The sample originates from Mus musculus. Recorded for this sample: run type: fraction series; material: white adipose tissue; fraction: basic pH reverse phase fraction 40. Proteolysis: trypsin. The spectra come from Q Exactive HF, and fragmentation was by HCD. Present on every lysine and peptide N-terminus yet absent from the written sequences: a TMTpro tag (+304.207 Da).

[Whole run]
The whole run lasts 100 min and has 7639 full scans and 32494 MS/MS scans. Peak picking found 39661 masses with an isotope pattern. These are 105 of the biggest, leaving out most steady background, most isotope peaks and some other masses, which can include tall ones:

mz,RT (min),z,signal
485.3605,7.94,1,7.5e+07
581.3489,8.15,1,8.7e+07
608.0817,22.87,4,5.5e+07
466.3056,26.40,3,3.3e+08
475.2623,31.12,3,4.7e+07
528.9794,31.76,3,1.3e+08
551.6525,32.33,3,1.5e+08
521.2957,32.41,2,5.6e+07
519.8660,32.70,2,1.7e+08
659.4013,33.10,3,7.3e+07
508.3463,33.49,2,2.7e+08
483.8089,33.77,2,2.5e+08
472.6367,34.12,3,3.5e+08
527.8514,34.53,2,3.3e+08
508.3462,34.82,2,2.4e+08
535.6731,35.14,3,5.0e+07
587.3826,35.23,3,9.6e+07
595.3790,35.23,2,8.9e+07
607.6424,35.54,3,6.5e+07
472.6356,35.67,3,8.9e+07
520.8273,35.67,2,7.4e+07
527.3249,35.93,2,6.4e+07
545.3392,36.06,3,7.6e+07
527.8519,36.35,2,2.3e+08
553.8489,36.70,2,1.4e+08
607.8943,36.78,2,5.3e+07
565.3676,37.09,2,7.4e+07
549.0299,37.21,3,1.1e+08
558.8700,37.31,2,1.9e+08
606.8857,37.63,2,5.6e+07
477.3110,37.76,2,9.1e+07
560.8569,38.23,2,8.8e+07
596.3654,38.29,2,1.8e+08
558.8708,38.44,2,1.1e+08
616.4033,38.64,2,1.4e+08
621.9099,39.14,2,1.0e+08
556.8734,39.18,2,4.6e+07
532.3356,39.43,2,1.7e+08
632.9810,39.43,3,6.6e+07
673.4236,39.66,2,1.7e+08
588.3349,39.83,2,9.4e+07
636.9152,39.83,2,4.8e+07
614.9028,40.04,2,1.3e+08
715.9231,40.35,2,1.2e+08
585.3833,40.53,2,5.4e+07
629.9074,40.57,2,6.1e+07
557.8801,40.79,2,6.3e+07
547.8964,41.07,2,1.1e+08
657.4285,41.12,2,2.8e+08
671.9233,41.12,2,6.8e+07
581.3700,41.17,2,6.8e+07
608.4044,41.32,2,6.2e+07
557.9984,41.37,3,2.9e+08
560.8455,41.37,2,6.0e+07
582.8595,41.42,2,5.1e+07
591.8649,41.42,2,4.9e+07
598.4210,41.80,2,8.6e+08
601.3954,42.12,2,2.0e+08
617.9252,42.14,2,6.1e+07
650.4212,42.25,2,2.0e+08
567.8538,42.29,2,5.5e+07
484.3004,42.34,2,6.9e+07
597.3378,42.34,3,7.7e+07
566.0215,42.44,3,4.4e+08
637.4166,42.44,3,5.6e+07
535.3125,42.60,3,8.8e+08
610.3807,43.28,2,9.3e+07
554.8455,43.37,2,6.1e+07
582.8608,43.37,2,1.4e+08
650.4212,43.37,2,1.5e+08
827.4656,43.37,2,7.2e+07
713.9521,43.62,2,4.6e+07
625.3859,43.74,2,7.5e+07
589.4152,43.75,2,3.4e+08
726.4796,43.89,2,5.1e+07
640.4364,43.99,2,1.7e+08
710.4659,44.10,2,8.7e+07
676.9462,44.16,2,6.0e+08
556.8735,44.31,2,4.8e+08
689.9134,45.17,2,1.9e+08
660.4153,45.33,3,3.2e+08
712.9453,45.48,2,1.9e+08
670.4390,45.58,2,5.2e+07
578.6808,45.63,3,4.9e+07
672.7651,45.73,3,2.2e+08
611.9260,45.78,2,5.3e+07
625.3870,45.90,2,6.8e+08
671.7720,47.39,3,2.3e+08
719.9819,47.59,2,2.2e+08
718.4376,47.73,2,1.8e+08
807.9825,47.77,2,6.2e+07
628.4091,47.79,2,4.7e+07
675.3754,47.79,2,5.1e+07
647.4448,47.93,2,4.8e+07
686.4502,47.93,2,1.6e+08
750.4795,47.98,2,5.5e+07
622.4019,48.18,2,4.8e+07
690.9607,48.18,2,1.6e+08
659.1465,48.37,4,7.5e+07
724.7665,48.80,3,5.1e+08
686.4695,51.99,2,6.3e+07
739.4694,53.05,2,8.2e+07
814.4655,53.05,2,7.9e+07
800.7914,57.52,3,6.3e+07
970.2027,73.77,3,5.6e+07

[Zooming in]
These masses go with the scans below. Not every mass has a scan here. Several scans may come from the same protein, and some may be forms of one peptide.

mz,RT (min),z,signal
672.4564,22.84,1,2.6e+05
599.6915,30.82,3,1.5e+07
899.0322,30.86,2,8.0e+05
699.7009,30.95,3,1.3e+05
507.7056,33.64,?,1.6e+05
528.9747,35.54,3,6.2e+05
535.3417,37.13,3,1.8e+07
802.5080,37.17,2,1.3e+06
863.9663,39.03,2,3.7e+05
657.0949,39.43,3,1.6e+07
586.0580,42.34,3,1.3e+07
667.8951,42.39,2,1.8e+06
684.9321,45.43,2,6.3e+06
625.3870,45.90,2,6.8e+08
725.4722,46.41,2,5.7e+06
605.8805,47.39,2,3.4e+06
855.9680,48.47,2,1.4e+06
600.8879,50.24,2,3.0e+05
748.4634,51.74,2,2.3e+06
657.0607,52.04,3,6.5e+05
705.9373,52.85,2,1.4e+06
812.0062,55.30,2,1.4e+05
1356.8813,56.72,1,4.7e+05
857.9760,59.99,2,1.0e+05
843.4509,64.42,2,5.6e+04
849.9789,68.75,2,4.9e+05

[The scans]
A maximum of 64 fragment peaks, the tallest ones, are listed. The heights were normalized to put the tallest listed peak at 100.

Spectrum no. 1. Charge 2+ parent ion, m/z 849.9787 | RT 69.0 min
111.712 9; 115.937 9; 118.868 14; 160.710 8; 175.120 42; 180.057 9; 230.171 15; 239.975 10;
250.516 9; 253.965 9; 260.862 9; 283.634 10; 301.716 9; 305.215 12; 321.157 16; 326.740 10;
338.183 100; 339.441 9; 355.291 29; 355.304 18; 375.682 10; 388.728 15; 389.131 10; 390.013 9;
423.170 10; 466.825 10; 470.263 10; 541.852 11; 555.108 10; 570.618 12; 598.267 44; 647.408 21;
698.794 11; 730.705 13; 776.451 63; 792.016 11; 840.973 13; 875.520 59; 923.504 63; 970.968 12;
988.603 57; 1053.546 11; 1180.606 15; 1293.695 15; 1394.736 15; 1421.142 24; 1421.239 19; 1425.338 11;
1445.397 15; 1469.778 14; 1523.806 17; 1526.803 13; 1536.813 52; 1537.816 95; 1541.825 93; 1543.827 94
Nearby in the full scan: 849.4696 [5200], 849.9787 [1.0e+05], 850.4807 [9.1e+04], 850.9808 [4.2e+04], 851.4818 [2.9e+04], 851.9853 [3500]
Putative peptide: TLQEVLIMEYR
Confidence: confident
Competing matches: n/a
Interpreted peaks:
mz,ion
175.120,y1
305.215,whole tag
321.157,y2-NH3
338.183,y2
470.263,internal LQEV
598.267,y4
647.408,b3
776.451,b4
840.973,precursor-H2O^2
875.520,b5
923.504,y7
988.603,b6
1180.606,y9
1293.695,y10

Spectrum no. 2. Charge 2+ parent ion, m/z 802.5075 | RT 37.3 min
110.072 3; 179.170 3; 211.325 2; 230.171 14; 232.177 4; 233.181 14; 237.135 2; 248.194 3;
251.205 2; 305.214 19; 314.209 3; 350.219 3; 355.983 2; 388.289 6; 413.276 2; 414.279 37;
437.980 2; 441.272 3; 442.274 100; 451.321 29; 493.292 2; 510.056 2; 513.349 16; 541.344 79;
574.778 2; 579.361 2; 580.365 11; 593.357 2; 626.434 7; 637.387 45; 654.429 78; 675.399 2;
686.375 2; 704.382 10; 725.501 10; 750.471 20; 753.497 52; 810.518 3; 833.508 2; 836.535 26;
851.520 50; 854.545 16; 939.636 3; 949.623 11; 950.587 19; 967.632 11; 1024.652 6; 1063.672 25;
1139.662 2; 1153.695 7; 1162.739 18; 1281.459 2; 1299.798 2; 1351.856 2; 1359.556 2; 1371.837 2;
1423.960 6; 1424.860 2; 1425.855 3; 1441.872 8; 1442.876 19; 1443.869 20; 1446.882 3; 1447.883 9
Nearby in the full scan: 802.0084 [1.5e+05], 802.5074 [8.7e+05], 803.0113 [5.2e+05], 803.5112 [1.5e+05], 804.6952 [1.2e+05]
Putative peptide: HVLVTLGEK
Confidence: confident
Competing matches: n/a
Interpreted peaks:
mz,ion
110.072,immonium H
305.214,whole tag
314.209,internal LVT
413.276,internal VLVT
414.279,a1
442.274,b1
451.321,y1
513.349,a2
541.344,b2
580.365,y2
626.434,a3
637.387,y3
654.429,b3
725.501,a4
750.471,y4
753.497,b4
833.508,y5-H2O
836.535,b5-H2O
851.520,y5
854.545,b5
939.636,a6
949.623,b6-H2O
950.587,y6
967.632,b6
1024.652,b7
1063.672,y7
1153.695,b8
1162.739,y8

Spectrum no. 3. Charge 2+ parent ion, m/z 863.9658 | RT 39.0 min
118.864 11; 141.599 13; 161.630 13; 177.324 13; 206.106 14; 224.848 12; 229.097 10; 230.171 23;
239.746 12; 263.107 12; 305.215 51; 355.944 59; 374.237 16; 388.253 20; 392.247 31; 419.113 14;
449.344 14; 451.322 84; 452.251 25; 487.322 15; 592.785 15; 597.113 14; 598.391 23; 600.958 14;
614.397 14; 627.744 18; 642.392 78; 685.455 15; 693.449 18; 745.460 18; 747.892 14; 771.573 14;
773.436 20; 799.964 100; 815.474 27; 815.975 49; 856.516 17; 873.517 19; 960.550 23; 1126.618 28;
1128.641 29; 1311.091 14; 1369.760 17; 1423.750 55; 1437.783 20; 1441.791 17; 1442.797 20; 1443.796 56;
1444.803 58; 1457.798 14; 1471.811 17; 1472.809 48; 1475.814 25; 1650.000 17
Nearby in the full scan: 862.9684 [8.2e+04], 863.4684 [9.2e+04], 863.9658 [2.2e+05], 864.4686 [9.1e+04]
Putative peptide: M(ox)M(ox)PASQFFK
Confidence: confident
Competing matches: n/a
Interpreted peaks:
mz,ion
305.215,whole tag
451.322,y1
452.251,b1
598.391,y2
745.460,y3
873.517,y4
960.550,y5
1128.641,y7

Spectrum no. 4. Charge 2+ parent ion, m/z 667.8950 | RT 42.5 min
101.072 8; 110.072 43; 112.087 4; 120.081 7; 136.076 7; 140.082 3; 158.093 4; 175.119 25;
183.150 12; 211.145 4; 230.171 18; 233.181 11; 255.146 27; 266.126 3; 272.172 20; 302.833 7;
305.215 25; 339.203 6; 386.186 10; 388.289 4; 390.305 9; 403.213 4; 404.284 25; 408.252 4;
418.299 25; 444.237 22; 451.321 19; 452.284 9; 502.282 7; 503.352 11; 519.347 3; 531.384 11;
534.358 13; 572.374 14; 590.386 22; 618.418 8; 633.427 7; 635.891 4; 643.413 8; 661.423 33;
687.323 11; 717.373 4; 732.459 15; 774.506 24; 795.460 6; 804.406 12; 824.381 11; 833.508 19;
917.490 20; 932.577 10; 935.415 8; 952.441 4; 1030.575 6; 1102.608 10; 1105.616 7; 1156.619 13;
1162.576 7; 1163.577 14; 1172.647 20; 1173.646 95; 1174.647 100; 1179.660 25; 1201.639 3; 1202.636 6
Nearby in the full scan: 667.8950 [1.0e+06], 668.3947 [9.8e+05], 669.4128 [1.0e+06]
Putative peptide: LLSNTVMPR
Confidence: confident
Competing matches: n/a
Interpreted peaks:
mz,ion
112.087,immonium R-NH3
158.093,y1-NH3
175.119,y1
255.146,y2-NH3
272.172,y2
305.215,whole tag
386.186,y3-NH3
390.305,a1
403.213,y3
418.299,b1
502.282,y4
531.384,b2
618.418,b3
717.373,y6
732.459,b4
804.406,y7
833.508,b5
917.490,y8
932.577,b6

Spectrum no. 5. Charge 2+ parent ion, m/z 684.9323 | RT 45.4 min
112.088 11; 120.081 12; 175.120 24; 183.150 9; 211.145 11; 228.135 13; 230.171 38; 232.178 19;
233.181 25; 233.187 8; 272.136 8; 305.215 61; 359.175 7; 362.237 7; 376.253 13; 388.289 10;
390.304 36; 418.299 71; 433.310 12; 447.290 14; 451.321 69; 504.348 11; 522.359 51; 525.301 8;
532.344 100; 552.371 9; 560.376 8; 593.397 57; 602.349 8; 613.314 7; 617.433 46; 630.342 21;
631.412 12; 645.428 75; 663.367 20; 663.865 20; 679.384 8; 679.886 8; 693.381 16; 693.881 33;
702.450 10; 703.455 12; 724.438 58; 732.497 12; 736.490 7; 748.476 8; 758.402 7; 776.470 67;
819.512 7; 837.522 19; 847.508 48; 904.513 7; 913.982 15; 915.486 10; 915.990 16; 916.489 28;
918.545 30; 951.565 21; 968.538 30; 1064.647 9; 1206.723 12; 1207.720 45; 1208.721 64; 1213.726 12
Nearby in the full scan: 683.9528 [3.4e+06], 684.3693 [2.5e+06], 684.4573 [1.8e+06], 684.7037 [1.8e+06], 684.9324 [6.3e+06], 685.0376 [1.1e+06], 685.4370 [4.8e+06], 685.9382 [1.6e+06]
Putative peptide: LNIMAAK
Confidence: confident
Competing matches: n/a
Interpreted peaks:
mz,ion
228.135,internal NI
305.215,whole tag
359.175,internal NIM
390.304,a1
418.299,b1
433.310,y1-H2O
451.321,y1
504.348,a2
522.359,y2
532.344,b2
593.397,y3
617.433,a3
645.428,b3
724.438,y4
748.476,a4
776.470,b4
819.512,a5
837.522,y5
847.508,b5
918.545,b6
951.565,y6

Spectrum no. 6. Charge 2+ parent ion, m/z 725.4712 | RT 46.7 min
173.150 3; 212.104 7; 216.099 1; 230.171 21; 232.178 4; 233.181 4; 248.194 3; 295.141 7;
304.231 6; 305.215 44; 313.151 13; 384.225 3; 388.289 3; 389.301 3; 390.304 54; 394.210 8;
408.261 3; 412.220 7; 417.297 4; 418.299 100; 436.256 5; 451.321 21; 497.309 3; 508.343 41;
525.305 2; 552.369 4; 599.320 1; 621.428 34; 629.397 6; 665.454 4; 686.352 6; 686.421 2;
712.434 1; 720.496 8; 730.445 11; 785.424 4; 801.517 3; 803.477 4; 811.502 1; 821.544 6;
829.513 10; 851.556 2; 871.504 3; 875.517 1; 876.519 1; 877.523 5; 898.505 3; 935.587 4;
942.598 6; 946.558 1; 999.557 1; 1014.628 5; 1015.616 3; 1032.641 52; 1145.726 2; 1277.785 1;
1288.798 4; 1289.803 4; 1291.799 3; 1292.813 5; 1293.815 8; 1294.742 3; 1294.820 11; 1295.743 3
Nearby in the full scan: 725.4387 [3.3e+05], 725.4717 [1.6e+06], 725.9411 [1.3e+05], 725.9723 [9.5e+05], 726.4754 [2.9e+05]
Putative peptide: LPNTVLGK
Confidence: confident
Competing matches: n/a
Interpreted peaks:
mz,ion
212.104,internal PN
216.099,internal NT
295.141,internal PNT-H2O
305.215,whole tag
313.151,internal PNT
390.304,a1
412.220,internal PNTV
418.299,b1
451.321,y1
508.343,y2
525.305,internal PNTVL
621.428,y3
629.397,b3
712.434,b4-H2O
720.496,y4
730.445,b4
801.517,a5
811.502,b5-H2O
821.544,y5
829.513,b5
935.587,y6
942.598,b6
1014.628,y7-H2O
1015.616,y7-NH3
1032.641,y7
Probably mixed in: MYSVLTK, charge 2, m/z 725.44; its peaks: y2 552.369, b2 599.320, y3 665.454, b3 686.352, b4 785.424, y5 851.556, b5 898.505, b6 999.557

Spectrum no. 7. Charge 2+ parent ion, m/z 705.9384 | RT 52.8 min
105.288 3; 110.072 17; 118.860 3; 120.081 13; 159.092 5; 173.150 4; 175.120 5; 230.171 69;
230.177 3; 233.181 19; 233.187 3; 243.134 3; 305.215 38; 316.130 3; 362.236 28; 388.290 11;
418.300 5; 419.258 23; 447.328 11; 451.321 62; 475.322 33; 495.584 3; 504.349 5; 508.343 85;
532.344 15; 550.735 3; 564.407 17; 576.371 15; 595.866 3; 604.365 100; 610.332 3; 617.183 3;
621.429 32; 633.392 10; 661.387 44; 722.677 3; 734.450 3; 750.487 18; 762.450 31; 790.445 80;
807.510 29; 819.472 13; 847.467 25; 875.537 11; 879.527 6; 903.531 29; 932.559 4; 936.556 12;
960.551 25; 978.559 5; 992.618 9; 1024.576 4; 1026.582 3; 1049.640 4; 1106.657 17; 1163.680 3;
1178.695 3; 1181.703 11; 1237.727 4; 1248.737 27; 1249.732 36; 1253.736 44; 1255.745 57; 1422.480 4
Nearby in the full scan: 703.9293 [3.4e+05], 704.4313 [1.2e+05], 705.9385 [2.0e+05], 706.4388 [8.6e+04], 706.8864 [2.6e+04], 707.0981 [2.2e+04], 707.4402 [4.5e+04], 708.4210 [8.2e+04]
Putative peptide: GGLEWLK
Confidence: confident
Competing matches: n/a
Interpreted peaks:
mz,ion
159.092,immonium W
305.215,whole tag
362.236,b1
419.258,b2
451.321,y1
504.349,a3
532.344,b3
564.407,y2
633.392,a4
661.387,b4
750.487,y3
819.472,a5
847.467,b5
879.527,y4
932.559,a6
960.551,b6
992.618,y5
1049.640,y6

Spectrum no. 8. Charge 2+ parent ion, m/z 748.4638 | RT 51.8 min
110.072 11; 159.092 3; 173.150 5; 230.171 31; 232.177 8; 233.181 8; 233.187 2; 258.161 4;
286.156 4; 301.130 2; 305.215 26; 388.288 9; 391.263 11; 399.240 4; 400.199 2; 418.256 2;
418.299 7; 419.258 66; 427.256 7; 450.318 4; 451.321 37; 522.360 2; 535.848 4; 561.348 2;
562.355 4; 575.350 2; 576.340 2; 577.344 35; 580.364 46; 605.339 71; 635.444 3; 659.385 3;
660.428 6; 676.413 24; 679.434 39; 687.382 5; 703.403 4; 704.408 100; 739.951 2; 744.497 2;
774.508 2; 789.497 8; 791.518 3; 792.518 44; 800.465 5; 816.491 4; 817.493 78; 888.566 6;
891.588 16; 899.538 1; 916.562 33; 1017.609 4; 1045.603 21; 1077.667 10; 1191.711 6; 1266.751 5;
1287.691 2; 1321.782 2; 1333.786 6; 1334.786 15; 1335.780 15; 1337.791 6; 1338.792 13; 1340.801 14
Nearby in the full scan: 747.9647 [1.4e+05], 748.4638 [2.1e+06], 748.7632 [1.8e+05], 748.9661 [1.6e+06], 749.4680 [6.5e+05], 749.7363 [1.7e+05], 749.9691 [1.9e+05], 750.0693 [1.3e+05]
Putative peptide: NWVLVEK
Confidence: confident
Competing matches: n/a
Interpreted peaks:
mz,ion
159.092,immonium W
258.161,internal WV-CO
286.156,internal WV
305.215,whole tag
391.263,a1
399.240,internal WVL
419.258,b1
451.321,y1
562.355,y2-H2O
577.344,a2
580.364,y2
605.339,b2
676.413,a3
679.434,y3
687.382,b3-NH3
704.408,b3
739.951,precursor-NH3^2
774.508,y4-H2O
789.497,a4
792.518,y4
800.465,b4-NH3
817.493,b4
888.566,a5
891.588,y5
899.538,b5-NH3
916.562,b5
1017.609,a6
1045.603,b6
1077.667,y6

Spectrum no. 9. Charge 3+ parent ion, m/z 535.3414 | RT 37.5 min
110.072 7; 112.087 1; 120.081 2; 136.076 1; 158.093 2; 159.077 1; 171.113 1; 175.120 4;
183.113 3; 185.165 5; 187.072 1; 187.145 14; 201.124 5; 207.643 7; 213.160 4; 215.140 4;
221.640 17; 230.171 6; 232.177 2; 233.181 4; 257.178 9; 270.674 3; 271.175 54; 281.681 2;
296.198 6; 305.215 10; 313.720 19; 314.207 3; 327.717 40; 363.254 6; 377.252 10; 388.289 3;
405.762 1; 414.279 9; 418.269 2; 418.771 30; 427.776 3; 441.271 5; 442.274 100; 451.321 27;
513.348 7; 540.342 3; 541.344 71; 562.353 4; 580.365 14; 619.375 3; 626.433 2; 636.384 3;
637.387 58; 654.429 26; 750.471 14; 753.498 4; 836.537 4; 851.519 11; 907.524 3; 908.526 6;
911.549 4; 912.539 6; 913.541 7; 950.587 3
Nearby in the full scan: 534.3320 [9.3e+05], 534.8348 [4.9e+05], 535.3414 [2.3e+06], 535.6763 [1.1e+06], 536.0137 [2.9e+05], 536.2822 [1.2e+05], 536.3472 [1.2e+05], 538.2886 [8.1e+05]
Same neutral mass as scan 2, in a different charge state and at about the same time. The peaks in common include scan 2's b3, b4, y1, y2, y3, y4, y5 and y6.
Putative peptide: HVLVTLGEK
Confidence: confident
Competing matches: n/a
Interpreted peaks:
mz,ion
110.072,immonium H
159.077,internal GE-CO
171.113,internal LG
183.113,internal VT-H2O
185.165,internal VL-CO
187.072,internal GE
187.145,internal TL-CO
201.124,internal VT
213.160,internal VL
215.140,internal TL
221.640,b1^2
271.175,b2^2
281.681,y2-H2O^2
296.198,internal LVT-H2O
305.215,whole tag
314.207,internal LVT
327.717,b3^2
377.252,b4^2
414.279,a1
418.771,b5-H2O^2
427.776,b5^2
442.274,b1
451.321,y1
513.348,a2
541.344,b2
562.353,y2-H2O
580.365,y2
619.375,y3-H2O
626.433,a3
637.387,y3
654.429,b3
750.471,y4
753.498,b4
836.537,b5-H2O
851.519,y5
950.587,y6

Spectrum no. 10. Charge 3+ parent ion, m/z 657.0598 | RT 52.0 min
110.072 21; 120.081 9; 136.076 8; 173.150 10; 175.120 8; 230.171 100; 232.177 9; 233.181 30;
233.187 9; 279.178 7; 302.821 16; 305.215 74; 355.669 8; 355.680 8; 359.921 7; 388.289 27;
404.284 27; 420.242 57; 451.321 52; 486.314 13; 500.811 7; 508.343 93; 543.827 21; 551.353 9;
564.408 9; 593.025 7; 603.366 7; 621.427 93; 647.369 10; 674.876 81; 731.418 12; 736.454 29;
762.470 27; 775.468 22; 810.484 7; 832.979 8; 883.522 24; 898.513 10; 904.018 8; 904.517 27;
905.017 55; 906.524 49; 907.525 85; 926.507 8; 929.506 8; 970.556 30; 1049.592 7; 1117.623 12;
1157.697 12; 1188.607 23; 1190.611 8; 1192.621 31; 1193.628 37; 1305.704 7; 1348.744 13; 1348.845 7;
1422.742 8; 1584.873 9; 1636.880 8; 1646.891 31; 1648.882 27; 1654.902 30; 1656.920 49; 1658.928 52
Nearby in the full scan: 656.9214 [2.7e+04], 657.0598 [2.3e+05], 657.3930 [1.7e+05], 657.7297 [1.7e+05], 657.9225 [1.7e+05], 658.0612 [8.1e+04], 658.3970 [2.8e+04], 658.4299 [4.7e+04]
Putative peptide: DKFSFDLGK
Confidence: confident
Competing matches: n/a
Interpreted peaks:
mz,ion
120.081,immonium F
305.215,whole tag
420.242,b1
451.321,y1
508.343,y2
543.827,b4^2
621.427,y3
674.876,b6^2
731.418,b7^2
736.454,y4
775.468,y8^2
883.522,y5
970.556,y6
1117.623,y7
1348.744,b6

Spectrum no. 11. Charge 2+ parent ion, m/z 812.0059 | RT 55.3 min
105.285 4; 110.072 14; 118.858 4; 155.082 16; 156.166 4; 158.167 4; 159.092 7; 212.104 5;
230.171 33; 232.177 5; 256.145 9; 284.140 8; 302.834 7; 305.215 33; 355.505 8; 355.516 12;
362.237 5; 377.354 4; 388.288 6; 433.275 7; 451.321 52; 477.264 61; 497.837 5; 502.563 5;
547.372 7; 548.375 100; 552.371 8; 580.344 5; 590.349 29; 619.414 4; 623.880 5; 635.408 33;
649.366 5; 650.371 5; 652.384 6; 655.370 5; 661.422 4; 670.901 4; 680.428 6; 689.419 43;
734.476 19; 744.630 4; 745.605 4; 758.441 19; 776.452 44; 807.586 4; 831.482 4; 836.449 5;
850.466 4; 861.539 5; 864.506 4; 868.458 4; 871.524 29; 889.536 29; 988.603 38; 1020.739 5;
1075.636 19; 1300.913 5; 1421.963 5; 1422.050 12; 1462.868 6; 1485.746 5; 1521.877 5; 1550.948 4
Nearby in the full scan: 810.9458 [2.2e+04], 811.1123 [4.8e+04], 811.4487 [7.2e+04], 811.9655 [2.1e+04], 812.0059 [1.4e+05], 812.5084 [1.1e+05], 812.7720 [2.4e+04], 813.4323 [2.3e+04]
Putative peptide: GDIVSLVSPK
Confidence: confident
Competing matches: n/a
Interpreted peaks:
mz,ion
305.215,whole tag
362.237,b1
451.321,y1
477.264,b2
548.375,y2
590.349,b3
635.408,y3
661.422,a4
689.419,b4
734.476,y4
758.441,b5-H2O
776.452,b5
861.539,a6
871.524,b6-H2O
889.536,b6
988.603,b7
1075.636,b8

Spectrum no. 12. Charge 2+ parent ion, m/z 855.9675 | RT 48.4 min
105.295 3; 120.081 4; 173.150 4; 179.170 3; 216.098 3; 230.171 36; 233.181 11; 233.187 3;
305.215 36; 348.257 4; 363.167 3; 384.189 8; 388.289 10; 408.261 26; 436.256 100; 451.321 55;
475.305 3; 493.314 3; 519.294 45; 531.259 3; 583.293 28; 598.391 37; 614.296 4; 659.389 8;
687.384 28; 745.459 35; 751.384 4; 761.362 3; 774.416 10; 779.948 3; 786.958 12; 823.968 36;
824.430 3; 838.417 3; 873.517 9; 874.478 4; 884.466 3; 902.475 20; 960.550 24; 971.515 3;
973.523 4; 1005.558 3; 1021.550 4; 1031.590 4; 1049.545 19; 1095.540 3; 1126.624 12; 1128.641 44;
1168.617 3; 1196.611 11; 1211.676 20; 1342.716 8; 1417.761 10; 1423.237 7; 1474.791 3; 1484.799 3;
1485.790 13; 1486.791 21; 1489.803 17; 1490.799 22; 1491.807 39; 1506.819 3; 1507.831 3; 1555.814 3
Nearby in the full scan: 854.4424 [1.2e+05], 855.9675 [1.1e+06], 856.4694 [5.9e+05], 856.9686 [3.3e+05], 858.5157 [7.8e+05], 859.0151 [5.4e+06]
Against scan 3, the neutral mass is about 16.00 Da lighter. Recurring here: that scan's y1, y2, y3, y4, y5 and y7. Shifted by that mass: scan 3's b1 to 436.256.
Putative peptide: MM(ox)PASQFFK
Confidence: confident
Competing matches: n/a
Interpreted peaks:
mz,ion
120.081,immonium F
216.098,internal SQ
305.215,whole tag
363.167,internal SQF
384.189,internal PASQ
408.261,a1
436.256,b1
451.321,y1
519.294,b2-CH4SO
531.259,internal PASQF
583.293,b2
598.391,y2
687.384,b4-CH4SO
745.459,y3
751.384,b4
774.416,b5-CH4SO
823.968,precursor-CH4SO^2
838.417,b5
873.517,y4
902.475,b6-CH4SO
960.550,y5
1031.590,y6
1049.545,b7-CH4SO
1095.540,b7-H2O
1128.641,y7
1196.611,b8-CH4SO
1211.676,y8-CH4SO

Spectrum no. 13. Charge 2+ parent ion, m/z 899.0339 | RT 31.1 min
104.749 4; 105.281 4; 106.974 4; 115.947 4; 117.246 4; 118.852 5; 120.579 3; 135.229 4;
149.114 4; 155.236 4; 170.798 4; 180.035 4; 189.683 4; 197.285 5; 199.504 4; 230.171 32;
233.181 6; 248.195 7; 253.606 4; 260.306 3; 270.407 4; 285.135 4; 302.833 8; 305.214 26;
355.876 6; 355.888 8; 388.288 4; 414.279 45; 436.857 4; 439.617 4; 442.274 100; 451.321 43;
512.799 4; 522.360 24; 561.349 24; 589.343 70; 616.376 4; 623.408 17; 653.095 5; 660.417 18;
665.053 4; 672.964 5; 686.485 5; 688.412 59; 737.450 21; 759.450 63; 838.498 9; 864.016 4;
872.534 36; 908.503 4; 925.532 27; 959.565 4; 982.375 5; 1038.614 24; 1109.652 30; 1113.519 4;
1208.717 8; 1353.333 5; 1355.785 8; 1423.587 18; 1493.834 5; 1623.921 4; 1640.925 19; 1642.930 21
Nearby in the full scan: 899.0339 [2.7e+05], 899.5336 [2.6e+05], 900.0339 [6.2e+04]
Putative peptide: HFVALSTNTAK
Confidence: confident
Competing matches: n/a
Interpreted peaks:
mz,ion
305.214,whole tag
414.279,a1
442.274,b1
451.321,y1
522.360,y2
561.349,a2
589.343,b2
623.408,y3
660.417,a3
688.412,b3
737.450,y4
759.450,b4
838.498,y5
872.534,b5
908.503,y6-NH3
925.532,y6
959.565,b6
1038.614,y7
1109.652,y8
1208.717,y9
1355.785,y10

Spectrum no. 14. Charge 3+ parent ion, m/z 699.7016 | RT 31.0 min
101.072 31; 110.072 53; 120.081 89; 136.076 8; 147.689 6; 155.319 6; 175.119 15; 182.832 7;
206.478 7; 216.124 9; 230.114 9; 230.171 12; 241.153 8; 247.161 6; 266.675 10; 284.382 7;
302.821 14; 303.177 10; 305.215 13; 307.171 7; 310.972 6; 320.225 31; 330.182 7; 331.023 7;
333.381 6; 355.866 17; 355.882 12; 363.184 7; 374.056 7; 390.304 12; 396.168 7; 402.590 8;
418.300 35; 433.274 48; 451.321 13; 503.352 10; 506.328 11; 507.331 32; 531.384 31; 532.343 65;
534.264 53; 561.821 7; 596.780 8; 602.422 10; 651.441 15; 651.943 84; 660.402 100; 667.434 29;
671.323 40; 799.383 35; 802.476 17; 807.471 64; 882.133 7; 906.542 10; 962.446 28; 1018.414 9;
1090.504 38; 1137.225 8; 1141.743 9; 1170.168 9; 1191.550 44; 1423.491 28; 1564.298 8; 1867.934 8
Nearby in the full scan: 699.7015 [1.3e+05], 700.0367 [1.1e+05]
Putative peptide: GAVQFVTQYQHSSGQR
Confidence: confident
Competing matches: n/a
Interpreted peaks:
mz,ion
101.072,immonium Q
110.072,immonium H
120.081,immonium F
136.076,immonium Y
175.119,y1
230.114,internal TQ
303.177,y2
305.215,whole tag
433.274,b2
532.343,b3
534.264,y5
660.402,b4
671.323,y6
799.383,y7
807.471,b5
906.542,b6
962.446,y8
1090.504,y9
1191.550,y10

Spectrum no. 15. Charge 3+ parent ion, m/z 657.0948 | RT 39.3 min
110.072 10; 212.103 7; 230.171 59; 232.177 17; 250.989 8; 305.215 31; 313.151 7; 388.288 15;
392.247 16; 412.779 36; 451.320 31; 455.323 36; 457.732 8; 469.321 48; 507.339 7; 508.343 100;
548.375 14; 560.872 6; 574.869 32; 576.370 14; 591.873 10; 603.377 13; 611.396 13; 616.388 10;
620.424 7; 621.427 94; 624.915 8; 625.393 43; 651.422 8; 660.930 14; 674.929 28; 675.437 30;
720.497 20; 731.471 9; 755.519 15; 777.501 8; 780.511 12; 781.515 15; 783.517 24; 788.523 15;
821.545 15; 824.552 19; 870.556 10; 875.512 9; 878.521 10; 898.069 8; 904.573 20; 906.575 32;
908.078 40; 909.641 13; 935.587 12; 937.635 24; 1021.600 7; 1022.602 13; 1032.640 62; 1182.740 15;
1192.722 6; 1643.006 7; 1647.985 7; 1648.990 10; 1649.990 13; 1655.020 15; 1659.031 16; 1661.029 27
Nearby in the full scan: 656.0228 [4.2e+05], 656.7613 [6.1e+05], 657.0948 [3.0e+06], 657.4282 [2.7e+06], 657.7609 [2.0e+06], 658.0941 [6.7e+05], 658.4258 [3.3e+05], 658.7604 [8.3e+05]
Against scan 6, this peptide measures about 519.33 Da heavier. The peaks in common include that scan's y1, y2, y3, y4, y5, y6 and y7. Moved by the same mass: scan 6's b1 to 937.635 (b3 here).
Putative peptide: SKLPNTVLGK
Confidence: confident
Competing matches: n/a
Interpreted peaks:
mz,ion
212.103,internal PN
305.215,whole tag
313.151,internal PNT
392.247,b1
412.779,b2^2
451.320,y1
469.321,b3^2
508.343,y2
574.869,b5^2
616.388,b6-H2O^2
621.427,y3
625.393,b6^2
651.422,precursor-NH3^3
674.929,b7^2
675.437,b7^2 13C
720.497,y4
731.471,b8^2
780.511,y9-H2O^2
821.545,y5
824.552,b2
909.641,a3
935.587,y6
937.635,b3
1032.640,y7

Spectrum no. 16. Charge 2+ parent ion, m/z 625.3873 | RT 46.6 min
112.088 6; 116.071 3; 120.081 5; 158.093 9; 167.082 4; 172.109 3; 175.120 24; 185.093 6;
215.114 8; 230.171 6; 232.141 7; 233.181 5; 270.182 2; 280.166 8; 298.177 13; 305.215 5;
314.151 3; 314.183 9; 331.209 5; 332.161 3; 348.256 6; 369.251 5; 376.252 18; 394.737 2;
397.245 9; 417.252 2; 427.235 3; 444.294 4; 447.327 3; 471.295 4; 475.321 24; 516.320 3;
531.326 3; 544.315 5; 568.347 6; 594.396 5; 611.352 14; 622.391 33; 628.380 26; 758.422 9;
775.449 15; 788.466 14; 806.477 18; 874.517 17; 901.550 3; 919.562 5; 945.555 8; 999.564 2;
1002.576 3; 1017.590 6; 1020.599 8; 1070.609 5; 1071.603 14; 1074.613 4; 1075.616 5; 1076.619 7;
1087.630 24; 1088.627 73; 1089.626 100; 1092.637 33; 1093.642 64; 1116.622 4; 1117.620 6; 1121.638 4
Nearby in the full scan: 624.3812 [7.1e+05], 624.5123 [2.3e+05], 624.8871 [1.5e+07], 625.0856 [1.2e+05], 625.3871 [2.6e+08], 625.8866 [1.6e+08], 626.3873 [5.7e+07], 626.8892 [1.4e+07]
Putative peptide: no peptide assigned

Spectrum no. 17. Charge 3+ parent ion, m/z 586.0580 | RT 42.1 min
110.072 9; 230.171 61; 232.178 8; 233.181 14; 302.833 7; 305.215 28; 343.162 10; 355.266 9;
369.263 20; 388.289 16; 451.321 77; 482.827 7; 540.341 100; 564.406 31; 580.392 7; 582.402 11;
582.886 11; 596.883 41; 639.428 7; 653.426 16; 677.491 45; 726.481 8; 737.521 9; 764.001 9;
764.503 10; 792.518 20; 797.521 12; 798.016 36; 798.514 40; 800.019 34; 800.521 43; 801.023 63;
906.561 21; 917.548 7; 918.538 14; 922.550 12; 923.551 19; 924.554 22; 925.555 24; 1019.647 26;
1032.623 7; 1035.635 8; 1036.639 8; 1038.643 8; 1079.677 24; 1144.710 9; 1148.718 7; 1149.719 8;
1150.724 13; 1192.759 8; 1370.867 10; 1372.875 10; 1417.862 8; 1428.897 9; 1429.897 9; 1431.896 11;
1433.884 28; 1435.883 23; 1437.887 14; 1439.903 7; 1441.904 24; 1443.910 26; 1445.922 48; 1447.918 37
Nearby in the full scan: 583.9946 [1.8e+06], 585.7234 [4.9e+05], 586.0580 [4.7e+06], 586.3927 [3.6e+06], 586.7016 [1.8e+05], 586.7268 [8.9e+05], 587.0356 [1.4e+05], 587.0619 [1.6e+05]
Putative peptide: KLNDLIK
Confidence: confident
Competing matches: n/a
Interpreted peaks:
mz,ion
305.215,whole tag
343.162,internal LND
369.263,b1^2
451.321,y1
482.827,b3^2
540.341,b4^2
564.406,y2
596.883,b5^2
653.426,b6^2
677.491,y3
737.521,b1
792.518,y4
906.561,y5
1019.647,y6
1079.677,b4
1192.759,b5

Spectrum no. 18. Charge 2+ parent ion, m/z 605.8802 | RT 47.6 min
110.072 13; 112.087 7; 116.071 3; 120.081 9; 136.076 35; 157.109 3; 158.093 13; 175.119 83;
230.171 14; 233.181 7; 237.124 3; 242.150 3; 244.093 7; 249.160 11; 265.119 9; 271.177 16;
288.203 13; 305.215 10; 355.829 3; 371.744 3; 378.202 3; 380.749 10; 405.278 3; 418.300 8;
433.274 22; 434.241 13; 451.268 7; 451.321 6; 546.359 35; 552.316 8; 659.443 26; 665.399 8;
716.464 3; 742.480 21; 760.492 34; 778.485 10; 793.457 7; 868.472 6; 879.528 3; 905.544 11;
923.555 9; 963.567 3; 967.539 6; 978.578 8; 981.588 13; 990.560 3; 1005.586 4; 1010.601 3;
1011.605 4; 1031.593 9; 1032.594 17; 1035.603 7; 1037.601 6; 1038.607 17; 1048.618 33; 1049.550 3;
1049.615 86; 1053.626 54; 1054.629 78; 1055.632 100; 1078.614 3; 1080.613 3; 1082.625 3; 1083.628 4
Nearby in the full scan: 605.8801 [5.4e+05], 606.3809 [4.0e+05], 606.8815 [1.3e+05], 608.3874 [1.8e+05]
Putative peptide: QLLTYIR
Confidence: fairly confident
Competing matches: n/a
Interpreted peaks:
mz,ion
112.087,immonium R-NH3
136.076,immonium Y
157.109,y1-H2O
158.093,y1-NH3
175.119,y1
271.177,y2-NH3
288.203,y2
305.215,whole tag
378.202,internal LTY
405.278,a1
433.274,b1
434.241,y3-NH3
451.268,y3
546.359,b2
552.316,y4
659.443,b3
665.399,y5
742.480,b4-H2O
760.492,b4
778.485,y6
905.544,b5-H2O
923.555,b5

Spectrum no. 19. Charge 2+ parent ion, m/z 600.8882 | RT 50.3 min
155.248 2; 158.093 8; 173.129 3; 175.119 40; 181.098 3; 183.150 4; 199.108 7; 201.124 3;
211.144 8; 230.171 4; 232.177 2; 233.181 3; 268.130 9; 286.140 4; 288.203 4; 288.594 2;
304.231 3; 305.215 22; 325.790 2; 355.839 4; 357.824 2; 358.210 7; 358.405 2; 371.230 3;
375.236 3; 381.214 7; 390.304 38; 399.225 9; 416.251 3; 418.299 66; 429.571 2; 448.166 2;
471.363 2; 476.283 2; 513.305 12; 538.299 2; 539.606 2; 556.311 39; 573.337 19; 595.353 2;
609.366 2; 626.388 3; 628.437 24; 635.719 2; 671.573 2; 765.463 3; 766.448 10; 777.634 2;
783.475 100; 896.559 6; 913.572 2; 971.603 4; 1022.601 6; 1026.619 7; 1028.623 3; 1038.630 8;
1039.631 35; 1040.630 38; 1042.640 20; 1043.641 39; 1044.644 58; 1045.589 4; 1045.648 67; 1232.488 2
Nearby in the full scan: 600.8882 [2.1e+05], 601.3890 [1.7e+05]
Putative peptide: IPIPTSLR
Confidence: confident
Competing matches: n/a
Interpreted peaks:
mz,ion
158.093,y1-NH3
173.129,internal SL-CO
175.119,y1
181.098,internal PT-H2O
183.150,internal PI-CO
199.108,internal PT
201.124,internal SL
211.144,internal PI
268.130,internal PTS-H2O
286.140,internal PTS
288.203,y2
305.215,whole tag
358.210,y3-NH3
375.236,y3
390.304,a1
399.225,internal IPTS
418.299,b1
476.283,y4
556.311,y5-NH3
573.337,y5
609.366,internal PIPTSL
628.437,b3
765.463,y7-H2O
766.448,y7-NH3
783.475,y7
913.572,b6

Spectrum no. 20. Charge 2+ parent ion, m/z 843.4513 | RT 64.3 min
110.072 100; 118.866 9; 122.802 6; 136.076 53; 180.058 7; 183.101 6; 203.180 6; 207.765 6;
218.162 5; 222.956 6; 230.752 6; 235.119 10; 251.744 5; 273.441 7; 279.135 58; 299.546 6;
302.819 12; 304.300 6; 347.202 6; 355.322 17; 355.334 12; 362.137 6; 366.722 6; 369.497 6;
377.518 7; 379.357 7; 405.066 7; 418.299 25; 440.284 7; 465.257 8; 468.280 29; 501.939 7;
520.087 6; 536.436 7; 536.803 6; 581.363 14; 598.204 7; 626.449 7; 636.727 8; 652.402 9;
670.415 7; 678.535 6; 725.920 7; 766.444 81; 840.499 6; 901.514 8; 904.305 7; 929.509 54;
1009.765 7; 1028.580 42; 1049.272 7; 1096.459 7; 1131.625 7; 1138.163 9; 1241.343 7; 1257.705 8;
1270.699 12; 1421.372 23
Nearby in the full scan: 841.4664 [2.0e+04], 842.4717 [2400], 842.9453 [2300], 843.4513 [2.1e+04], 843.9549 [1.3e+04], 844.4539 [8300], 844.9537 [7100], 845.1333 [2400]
Putative peptide: YIANYVLEHPY
Confidence: confident
Competing matches: n/a
Interpreted peaks:
mz,ion
110.072,immonium H
136.076,immonium Y
235.119,internal HP
279.135,y2
440.284,a1
468.280,b1
581.363,b2
652.402,b3
766.444,b4
901.514,a5
929.509,b5
1028.580,b6
1270.699,b8

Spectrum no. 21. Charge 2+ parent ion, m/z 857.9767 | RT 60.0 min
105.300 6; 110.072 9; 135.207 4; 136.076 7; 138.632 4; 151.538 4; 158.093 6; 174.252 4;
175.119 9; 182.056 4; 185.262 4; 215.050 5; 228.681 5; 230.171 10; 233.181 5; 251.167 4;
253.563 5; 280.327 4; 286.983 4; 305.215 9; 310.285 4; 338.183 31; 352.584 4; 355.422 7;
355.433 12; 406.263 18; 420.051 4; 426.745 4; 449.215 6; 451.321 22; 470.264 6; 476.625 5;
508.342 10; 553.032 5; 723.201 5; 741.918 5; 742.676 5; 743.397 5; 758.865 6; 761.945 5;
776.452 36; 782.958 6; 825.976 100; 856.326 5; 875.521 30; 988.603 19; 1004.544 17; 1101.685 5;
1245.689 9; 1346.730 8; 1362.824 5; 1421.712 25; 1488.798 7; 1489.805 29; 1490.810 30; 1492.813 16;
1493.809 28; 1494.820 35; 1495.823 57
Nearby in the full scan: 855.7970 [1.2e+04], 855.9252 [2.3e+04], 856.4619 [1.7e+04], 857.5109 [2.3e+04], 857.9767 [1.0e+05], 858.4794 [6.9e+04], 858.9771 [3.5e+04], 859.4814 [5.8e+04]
Relative to scan 1, the neutral mass is about 16.00 Da heavier. Recurring here: scan 1's b4, b5, b6, y1 and y2.
Putative peptide: TLQEVLIM(ox)EYR
Confidence: confident
Competing matches: n/a
Interpreted peaks:
mz,ion
136.076,immonium Y
158.093,y1-NH3
175.119,y1
305.215,whole tag
338.183,y2
406.263,b1
449.215,y3-H2O
470.264,internal LQEV
776.452,b4
825.976,precursor-CH4SO^2
875.521,b5
988.603,b6
1004.544,y8-CH4SO
1101.685,b7
1245.689,y10-CH4SO

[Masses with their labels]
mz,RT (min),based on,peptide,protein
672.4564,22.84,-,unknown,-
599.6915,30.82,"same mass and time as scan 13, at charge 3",HFVALSTNTAK,Gpi
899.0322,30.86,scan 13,HFVALSTNTAK,Gpi
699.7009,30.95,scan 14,GAVQFVTQYQHSSGQR,Sec23a
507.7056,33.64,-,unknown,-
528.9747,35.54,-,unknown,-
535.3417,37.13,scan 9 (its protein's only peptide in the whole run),HVLVTLGEK,Myl6 (rests on one peptide)
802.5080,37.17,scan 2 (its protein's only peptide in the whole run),HVLVTLGEK,Myl6 (rests on one peptide)
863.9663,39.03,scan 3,M(ox)M(ox)PASQFFK,Aldh1l1
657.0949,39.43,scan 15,SKLPNTVLGK,Ehd1
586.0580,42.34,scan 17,KLNDLIK,Ehd1 (or a close relative)
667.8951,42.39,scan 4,LLSNTVMPR,Ctnna1
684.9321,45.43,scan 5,LNIMAAK,Ctnna1
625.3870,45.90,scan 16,unknown,-
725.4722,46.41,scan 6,LPNTVLGK,Ehd1
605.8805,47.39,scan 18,QLLTYIR,Cops2
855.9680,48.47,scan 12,MM(ox)PASQFFK,Aldh1l1
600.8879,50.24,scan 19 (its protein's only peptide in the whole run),IPIPTSLR,Mrpl14 (rests on one peptide)
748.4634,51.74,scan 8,NWVLVEK,Adk
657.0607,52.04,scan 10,DKFSFDLGK,Fkbp4
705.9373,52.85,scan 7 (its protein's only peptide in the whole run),GGLEWLK,Clcnka (or a close relative) (rests on one peptide)
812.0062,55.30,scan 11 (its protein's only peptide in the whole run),GDIVSLVSPK,Immp2l (rests on one peptide)
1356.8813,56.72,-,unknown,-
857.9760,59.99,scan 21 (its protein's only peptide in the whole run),TLQEVLIM(ox)EYR,Hibch (rests on one peptide)
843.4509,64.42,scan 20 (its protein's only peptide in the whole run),YIANYVLEHPY,Cpb1 (rests on one peptide)
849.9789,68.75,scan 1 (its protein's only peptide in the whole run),TLQEVLIMEYR,Hibch (rests on one peptide)

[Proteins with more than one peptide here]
- Scans 4 and 5: 2 peptides of Catenin alpha-1 (Ctnna1, P26231). These scans cover residues 187-193 and 578-586 of its 906 residues.
- Scans 6, 15 and 17: 3 peptides of EH domain-containing protein 1 (Ehd1, Q9WVK4). These scans cover residues 293-299 and 474-483 of its 534 residues. 1 of the peptides could also come from a close relative.